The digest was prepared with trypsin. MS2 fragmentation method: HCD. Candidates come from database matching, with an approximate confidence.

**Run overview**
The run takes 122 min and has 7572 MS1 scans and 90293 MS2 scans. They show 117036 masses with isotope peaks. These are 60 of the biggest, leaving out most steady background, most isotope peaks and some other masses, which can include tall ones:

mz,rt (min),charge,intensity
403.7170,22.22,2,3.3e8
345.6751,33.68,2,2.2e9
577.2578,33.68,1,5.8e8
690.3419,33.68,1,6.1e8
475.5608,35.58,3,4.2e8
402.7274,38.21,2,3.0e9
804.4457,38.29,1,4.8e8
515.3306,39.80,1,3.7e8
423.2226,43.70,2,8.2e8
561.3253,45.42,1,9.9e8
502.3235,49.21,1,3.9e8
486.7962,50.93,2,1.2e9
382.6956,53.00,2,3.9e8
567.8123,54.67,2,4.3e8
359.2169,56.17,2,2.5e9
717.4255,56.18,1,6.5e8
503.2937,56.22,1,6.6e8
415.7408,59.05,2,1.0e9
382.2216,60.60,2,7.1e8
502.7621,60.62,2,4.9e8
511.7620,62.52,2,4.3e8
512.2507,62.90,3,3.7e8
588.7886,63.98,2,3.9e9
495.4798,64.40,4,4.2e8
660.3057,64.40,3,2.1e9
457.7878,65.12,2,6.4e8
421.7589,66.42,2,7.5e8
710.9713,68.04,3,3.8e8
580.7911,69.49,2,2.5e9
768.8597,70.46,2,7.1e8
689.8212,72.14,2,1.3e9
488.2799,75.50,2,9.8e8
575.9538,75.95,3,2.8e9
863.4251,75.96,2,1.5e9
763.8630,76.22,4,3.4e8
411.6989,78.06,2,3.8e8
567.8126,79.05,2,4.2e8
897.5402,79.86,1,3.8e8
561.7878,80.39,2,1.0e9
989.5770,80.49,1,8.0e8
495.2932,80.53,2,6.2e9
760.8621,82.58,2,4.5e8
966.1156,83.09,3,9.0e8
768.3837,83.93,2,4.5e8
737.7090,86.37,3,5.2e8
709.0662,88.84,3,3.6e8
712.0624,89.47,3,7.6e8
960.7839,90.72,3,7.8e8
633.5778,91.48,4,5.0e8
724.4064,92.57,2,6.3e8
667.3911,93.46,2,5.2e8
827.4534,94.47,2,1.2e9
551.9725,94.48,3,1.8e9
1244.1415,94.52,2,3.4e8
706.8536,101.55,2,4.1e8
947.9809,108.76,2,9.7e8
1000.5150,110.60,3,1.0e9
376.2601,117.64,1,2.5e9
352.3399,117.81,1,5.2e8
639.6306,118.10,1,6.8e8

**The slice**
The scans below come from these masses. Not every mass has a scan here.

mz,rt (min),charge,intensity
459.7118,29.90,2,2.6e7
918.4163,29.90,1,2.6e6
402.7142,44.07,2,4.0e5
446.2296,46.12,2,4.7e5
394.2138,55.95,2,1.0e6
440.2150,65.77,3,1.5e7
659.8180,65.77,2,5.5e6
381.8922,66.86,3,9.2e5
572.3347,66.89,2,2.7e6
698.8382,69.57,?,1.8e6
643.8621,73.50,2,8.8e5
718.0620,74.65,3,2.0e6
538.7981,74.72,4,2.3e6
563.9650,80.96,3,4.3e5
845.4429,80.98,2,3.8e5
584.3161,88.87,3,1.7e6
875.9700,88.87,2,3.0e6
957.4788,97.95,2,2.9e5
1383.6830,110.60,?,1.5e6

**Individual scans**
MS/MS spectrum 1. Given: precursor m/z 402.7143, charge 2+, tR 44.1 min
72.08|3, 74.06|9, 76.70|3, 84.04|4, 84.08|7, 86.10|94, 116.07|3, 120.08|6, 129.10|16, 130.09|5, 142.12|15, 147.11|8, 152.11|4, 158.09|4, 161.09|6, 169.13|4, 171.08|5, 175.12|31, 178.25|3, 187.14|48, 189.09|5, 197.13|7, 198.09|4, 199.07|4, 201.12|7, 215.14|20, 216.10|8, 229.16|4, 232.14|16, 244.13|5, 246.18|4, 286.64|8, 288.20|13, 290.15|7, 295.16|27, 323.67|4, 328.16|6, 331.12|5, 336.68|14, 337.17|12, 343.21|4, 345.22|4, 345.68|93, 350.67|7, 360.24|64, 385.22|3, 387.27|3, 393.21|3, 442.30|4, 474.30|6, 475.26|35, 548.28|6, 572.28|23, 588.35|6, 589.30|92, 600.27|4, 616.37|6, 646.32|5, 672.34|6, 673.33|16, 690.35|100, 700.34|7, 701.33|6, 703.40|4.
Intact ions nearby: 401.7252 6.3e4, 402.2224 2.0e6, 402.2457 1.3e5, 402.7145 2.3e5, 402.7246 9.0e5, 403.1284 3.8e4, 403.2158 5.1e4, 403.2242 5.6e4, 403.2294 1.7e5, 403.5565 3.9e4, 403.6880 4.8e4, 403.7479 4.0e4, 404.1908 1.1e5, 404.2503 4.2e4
Interpreted peaks:
y1 +R	175.12
y2 +I	288.20
y3 +V	387.27
y4 +S	474.30
y5 +N	588.35
b3 +ESN	331.12
y1-NH3	158.09
b2-H2O	199.07
a2	189.09
immonium V	72.08
immonium E-H2O	84.04
immonium L/I	86.10
Peptide call: ESNSVIR
Estimated probability: 95%

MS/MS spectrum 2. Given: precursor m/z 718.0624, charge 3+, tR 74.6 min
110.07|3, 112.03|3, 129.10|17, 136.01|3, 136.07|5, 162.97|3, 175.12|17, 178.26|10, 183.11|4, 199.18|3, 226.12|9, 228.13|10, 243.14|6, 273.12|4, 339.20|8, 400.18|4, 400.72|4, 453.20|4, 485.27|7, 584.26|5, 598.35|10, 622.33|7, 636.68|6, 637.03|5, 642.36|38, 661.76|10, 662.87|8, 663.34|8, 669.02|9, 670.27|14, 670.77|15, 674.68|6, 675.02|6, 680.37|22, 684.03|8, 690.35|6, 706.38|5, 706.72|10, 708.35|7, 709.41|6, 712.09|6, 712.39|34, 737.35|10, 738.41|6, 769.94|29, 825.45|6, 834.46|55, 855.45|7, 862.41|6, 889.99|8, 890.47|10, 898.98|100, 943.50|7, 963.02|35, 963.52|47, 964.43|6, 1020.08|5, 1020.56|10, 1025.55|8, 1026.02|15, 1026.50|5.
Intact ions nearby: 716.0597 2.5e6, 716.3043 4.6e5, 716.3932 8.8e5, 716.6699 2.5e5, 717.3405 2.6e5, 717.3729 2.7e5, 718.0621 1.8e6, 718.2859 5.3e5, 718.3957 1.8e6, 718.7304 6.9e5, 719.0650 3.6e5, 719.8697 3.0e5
Interpreted peaks:
y1 +R	175.12
y10 2+	598.35
y11 2+ +E	662.87
y13 2+ +TI	769.94
y14 2+ +E	834.46
y15 2+ +E	898.98
y16 2+ +K	963.02
y16 3+	642.36
y17 3+ +N	680.37
b2 +LN	228.13
b4 +KE	485.27
b4 2+	243.14
y2-NH3	273.12
y14-H2O 2+	825.45
y15-NH3 2+	890.47
b3-NH3	339.20
b13-H2O 2+	738.41
precursor-NH3 3+	712.39
y16 2+ 13C	963.52
Peptide call: LNKEETIELARPVLQQDR
Estimated probability: 90%

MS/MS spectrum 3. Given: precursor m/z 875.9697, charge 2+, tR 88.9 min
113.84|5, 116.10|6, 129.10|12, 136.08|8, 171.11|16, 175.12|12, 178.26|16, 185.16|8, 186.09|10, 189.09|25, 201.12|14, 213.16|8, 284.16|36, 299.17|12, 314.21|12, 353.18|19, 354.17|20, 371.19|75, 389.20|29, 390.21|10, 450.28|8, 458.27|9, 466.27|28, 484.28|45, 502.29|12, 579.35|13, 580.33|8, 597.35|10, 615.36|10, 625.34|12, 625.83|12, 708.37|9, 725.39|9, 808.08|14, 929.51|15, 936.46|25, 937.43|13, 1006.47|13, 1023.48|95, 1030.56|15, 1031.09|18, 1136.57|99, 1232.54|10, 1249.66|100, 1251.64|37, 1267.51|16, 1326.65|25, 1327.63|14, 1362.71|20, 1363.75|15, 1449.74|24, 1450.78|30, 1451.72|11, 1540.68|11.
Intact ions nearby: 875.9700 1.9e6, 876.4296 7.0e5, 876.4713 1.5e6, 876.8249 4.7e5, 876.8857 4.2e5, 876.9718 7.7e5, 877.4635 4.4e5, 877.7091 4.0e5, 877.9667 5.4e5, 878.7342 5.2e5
Interpreted peaks:
y1 +R	175.12
y3 +KF	450.28
y5 +EE	708.37
y7 +NN	936.46
y8 +S	1023.48
y9 +I	1136.57
y10 +I	1249.66
y10 2+	625.34
y11 +I	1362.71
y12 +S	1449.74
y12 2+	725.39
b2 +ST	189.09
b4 +IS	389.20
b5 +I	502.29
b6 +I	615.36
b9 +ISN	929.51
y8-NH3	1006.47
b3-H2O	284.16
b4-H2O	371.19
b5-H2O	484.28
b6-H2O	597.35
internal-IS	201.12
internal-ISI	314.21
Peptide call: STISIIISNNEEKFR
Estimated probability: 99%

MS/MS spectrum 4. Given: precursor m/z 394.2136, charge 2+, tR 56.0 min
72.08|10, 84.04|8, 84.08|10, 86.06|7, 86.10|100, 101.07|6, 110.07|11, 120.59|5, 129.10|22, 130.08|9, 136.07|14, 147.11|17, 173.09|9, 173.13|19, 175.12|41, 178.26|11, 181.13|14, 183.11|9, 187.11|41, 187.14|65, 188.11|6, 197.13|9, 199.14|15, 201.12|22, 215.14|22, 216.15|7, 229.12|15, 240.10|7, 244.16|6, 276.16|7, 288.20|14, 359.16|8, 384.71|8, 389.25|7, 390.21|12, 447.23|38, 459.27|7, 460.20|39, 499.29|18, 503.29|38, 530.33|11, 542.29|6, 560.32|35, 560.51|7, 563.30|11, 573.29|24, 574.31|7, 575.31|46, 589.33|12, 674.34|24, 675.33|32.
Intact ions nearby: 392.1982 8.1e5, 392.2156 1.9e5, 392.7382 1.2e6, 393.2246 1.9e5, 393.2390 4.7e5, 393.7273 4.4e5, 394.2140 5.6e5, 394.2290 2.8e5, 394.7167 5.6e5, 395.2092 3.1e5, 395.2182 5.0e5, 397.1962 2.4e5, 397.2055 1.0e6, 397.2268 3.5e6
Interpreted peaks: no ion series assigned
Peptide call: unidentified

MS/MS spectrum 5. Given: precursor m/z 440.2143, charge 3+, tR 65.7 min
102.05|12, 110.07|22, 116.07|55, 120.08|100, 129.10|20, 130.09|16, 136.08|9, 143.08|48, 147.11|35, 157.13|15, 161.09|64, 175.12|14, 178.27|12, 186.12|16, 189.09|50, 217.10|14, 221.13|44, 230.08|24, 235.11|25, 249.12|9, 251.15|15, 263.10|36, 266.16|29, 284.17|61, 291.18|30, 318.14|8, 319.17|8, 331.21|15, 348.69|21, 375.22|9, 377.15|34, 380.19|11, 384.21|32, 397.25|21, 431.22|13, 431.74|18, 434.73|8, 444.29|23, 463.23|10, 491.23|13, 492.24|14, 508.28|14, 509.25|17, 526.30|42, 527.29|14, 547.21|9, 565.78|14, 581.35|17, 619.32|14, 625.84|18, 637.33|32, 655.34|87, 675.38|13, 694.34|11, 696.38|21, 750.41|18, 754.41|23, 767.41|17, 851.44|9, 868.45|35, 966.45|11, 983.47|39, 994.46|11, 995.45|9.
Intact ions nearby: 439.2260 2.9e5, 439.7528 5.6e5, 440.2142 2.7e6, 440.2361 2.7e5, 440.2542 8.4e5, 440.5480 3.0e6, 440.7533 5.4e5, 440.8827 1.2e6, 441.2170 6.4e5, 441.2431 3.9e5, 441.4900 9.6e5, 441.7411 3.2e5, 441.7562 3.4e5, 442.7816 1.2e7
Interpreted peaks:
y1 +K	147.11
y2 +H	284.17
y3 +L	397.25
y4 +E	526.30
y5 +E	655.34
y6 +V	754.41
y7 +N	868.45
y7 2+	434.73
y8 +D	983.47
y8 2+	492.24
y9 2+ +F	565.78
b2 +ST	189.09
y1-H2O	129.10
y1-NH3	130.09
y2-H2O	266.16
y4-H2O	508.28
y5-H2O	637.33
y5-H2O 2+	319.17
y7-NH3	851.44
y8-NH3	966.45
b3-H2O	318.14
b5-H2O	547.21
a2	161.09
internal-TF-CO	221.13
internal-DN	230.08
internal-FD-CO	235.11
internal-TF	249.12
internal-LH	251.15
internal-FD	263.10
internal-FDN	377.15
internal-ELH	380.19
immonium E	102.05
immonium H	110.07
immonium F	120.08
Peptide call: STFDNVEELHK
Estimated probability: 99%

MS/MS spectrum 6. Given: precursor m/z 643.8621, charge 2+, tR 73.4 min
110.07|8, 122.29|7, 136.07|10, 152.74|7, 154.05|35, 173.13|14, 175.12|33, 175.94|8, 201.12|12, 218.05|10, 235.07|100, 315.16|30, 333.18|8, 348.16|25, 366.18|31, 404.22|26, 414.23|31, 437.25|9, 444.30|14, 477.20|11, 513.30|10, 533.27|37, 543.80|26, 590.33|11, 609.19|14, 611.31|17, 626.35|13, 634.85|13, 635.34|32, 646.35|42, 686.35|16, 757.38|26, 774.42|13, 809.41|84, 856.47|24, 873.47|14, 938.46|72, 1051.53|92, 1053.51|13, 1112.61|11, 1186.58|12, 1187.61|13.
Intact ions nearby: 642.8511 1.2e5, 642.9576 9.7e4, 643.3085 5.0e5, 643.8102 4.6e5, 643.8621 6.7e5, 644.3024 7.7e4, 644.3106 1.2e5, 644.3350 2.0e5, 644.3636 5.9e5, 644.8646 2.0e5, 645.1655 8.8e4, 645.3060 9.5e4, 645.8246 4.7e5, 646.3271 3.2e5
Interpreted peaks:
y1 +R	175.12
y3 +LR	444.30
y5 +SD	646.35
y7 +AG	774.42
y8 2+ +V	437.25
y10 2+ +NV	543.80
b2 +SL	201.12
b3 +N	315.16
b4 +V	414.23
b5 +V	513.30
b11	1112.61
y6-NH3	686.35
y7-NH3	757.38
y8-NH3	856.47
a2	173.13
precursor-H2O 2+	634.85
precursor-NH3 2+	635.34
Peptide call: SLNVVAGSDLRR
Estimated probability: 99%

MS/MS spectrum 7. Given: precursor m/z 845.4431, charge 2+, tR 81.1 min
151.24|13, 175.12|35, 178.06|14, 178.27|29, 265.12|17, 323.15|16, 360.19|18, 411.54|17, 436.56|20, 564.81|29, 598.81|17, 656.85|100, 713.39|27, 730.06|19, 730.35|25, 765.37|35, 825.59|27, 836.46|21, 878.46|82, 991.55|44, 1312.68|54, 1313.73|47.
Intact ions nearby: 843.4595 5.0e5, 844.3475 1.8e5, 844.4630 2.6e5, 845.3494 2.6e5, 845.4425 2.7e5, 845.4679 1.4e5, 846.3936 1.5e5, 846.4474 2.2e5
Interpreted peaks:
y1 +R	175.12
y7	765.37
y8 +I	878.46
y9 +I	991.55
y10 2+ +H	564.81
y12 +PS	1312.68
y12 2+	656.85
y13 2+ +L	713.39
b2 +YT	265.12
b3-H2O	360.19
Peptide call: YTLPSHIISTSDVTR
Estimated probability: 99%

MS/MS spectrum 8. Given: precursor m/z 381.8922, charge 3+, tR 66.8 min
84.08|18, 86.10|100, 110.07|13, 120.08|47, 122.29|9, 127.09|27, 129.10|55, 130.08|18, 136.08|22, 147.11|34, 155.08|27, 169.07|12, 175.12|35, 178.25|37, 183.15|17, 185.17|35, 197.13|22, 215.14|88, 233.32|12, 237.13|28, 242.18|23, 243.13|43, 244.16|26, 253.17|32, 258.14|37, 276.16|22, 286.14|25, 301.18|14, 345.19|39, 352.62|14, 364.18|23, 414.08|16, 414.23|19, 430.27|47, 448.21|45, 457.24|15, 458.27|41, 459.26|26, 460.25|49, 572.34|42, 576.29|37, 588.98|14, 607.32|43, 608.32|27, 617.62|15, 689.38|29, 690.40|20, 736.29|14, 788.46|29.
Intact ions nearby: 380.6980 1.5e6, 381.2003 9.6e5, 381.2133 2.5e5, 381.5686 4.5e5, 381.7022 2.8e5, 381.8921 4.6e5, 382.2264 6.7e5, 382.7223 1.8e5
Interpreted peaks:
y1 +K	147.11
y2 +E	276.16
y4 +GD	448.21
y5 +K	576.29
y6 +L	689.38
y6 2+	345.19
y7 +V	788.46
b2 +LE	243.13
y1-H2O	129.10
y1-NH3	130.08
y2-H2O	258.14
a2	215.14
precursor 2+	572.34
immonium K-NH3	84.08
immonium L/I	86.10
Peptide call: LEIVLKGDEK
Estimated probability: 99%

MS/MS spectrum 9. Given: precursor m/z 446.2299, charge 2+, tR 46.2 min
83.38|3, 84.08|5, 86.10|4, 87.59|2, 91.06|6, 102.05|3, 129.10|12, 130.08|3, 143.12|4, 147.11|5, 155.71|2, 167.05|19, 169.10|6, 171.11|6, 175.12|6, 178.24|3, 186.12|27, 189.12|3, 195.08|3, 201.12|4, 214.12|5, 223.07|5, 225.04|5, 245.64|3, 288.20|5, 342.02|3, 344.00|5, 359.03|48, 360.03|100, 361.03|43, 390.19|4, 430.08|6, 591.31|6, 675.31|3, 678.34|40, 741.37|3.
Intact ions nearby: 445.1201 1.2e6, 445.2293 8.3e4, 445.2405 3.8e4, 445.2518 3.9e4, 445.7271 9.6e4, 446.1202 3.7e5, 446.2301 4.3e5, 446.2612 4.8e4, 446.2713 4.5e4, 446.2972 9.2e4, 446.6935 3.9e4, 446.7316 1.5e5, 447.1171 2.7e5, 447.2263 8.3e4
Interpreted peaks:
y1 +R	175.12
y2 +I	288.20
y5 +SSE	591.31
y6 +S	678.34
b2 +NV	214.12
a2	186.12
immonium L/I	86.10
immonium E	102.05
Peptide call: NVSSSEIR
Estimated probability: 90%

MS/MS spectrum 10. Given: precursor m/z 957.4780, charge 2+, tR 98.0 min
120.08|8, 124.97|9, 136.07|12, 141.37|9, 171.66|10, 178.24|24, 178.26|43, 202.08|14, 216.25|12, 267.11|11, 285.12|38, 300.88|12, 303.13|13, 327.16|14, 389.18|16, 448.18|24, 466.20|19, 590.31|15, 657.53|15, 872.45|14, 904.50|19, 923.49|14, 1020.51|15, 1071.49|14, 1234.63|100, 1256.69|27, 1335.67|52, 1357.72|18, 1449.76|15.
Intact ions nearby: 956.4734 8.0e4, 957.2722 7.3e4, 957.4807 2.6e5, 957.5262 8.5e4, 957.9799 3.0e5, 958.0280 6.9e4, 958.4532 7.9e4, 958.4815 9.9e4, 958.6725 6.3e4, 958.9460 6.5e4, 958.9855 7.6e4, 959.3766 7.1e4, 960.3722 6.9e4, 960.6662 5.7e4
Interpreted peaks:
y5	590.31
y8 +SFV	923.49
y11 +PVD	1234.63
y12 +T	1335.67
b2 +NS	202.08
b3 +T	303.13
b4 +Y	466.20
y9-H2O	1020.51
b3-H2O	285.12
b4-H2O	448.18
immonium F	120.08
immonium Y	136.07
Peptide call: NSTYITPVDSFVNLSEK
Estimated probability: 90%

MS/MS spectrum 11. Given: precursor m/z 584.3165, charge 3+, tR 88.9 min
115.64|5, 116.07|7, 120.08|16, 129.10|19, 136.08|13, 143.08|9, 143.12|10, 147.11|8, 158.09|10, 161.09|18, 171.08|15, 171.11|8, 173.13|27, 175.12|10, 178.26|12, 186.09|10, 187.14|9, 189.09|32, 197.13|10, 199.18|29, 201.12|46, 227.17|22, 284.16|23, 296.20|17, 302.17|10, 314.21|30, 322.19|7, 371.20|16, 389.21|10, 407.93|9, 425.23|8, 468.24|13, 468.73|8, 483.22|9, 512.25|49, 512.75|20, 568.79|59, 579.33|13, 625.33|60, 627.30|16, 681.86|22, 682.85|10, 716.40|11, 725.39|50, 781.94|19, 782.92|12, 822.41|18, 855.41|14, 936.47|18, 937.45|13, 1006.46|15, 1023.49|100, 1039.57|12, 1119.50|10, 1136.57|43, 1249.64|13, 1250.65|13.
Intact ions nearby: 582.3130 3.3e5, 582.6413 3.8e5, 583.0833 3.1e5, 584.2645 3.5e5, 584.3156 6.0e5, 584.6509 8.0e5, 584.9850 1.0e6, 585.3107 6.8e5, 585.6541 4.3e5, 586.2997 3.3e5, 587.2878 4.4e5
Same neutral mass as scan 3, at another charge and at about the same time. Shared peaks include that scan's b4, y1, y7, y8, y9, y10, y10 2+ and y12 2+.
Interpreted peaks:
y1 +R	175.12
y2 +F	322.19
y4 +EK	579.33
y6 +NE	822.41
y7 +N	936.47
y7 2+	468.73
y8 +S	1023.49
y8 2+	512.25
y9 +I	1136.57
y9 2+	568.79
y10 +I	1249.64
y10 2+	625.33
y11 2+ +I	681.86
y12 2+ +S	725.39
y13 2+ +I	781.94
b2 +ST	189.09
b3 +I	302.17
b4 +S	389.21
y1-NH3	158.09
y8-NH3	1006.46
b2-H2O	171.08
b3-H2O	284.16
b4-H2O	371.20
a2	161.09
internal-II-CO	199.18
internal-IS	201.12
internal-II	227.17
internal-ISI-H2O	296.20
internal-ISI	314.21
immonium F	120.08
y10 13C	1250.65
Peptide call: STISIIISNNEEKFR
Estimated probability: 99%

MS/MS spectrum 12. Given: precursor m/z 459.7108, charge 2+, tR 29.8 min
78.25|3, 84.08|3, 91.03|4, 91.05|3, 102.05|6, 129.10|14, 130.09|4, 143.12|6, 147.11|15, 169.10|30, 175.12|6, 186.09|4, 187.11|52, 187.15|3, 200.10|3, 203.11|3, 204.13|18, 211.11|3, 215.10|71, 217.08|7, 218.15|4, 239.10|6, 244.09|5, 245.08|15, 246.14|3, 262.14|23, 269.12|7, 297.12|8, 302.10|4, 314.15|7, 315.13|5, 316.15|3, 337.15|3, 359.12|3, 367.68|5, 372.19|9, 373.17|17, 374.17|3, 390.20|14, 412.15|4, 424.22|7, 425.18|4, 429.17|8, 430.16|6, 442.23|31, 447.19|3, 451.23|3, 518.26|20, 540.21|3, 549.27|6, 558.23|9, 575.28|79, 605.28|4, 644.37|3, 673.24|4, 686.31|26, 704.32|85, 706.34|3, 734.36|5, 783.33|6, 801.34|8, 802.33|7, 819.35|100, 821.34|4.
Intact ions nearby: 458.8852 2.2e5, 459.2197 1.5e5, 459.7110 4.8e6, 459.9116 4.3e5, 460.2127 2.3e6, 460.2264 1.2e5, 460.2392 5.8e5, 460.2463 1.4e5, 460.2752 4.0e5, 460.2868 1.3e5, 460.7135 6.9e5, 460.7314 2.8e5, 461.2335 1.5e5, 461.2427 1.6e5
Interpreted peaks:
y1 +K	147.11
y2 +D	262.14
y3 +Q	390.20
y5 +GA	518.26
y6 +G	575.28
y7 +E	704.32
y8 +D	819.35
b2 +VD	215.10
y1-H2O	129.10
y1-NH3	130.09
y3-H2O	372.19
y3-NH3	373.17
y7-H2O	686.31
y8-H2O	801.34
a2	187.11
a3	316.15
internal-GGA	186.09
internal-AQ	200.10
internal-DE-CO	217.08
internal-QD	244.09
internal-DE	245.08
internal-DEG	302.10
internal-GGAQ	314.15
internal-DEGG	359.12
immonium K-NH3	84.08
immonium E	102.05
Peptide call: VDEGGAQDK
Estimated probability: 99%

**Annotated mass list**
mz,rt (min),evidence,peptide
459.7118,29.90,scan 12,VDEGGAQDK
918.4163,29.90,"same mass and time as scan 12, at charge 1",VDEGGAQDK
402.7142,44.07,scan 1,ESNSVIR
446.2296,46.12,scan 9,NVSSSEIR
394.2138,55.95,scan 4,unassigned
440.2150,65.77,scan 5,STFDNVEELHK
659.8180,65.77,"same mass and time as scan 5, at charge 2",STFDNVEELHK
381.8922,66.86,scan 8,LEIVLKGDEK
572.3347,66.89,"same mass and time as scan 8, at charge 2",LEIVLKGDEK
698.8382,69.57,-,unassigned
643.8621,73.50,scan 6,SLNVVAGSDLRR
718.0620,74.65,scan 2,LNKEETIELARPVLQQDR
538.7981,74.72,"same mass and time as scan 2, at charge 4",LNKEETIELARPVLQQDR
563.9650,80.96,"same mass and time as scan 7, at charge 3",YTLPSHIISTSDVTR
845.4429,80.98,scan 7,YTLPSHIISTSDVTR
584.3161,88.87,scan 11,STISIIISNNEEKFR
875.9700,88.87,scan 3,STISIIISNNEEKFR
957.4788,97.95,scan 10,NSTYITPVDSFVNLSEK
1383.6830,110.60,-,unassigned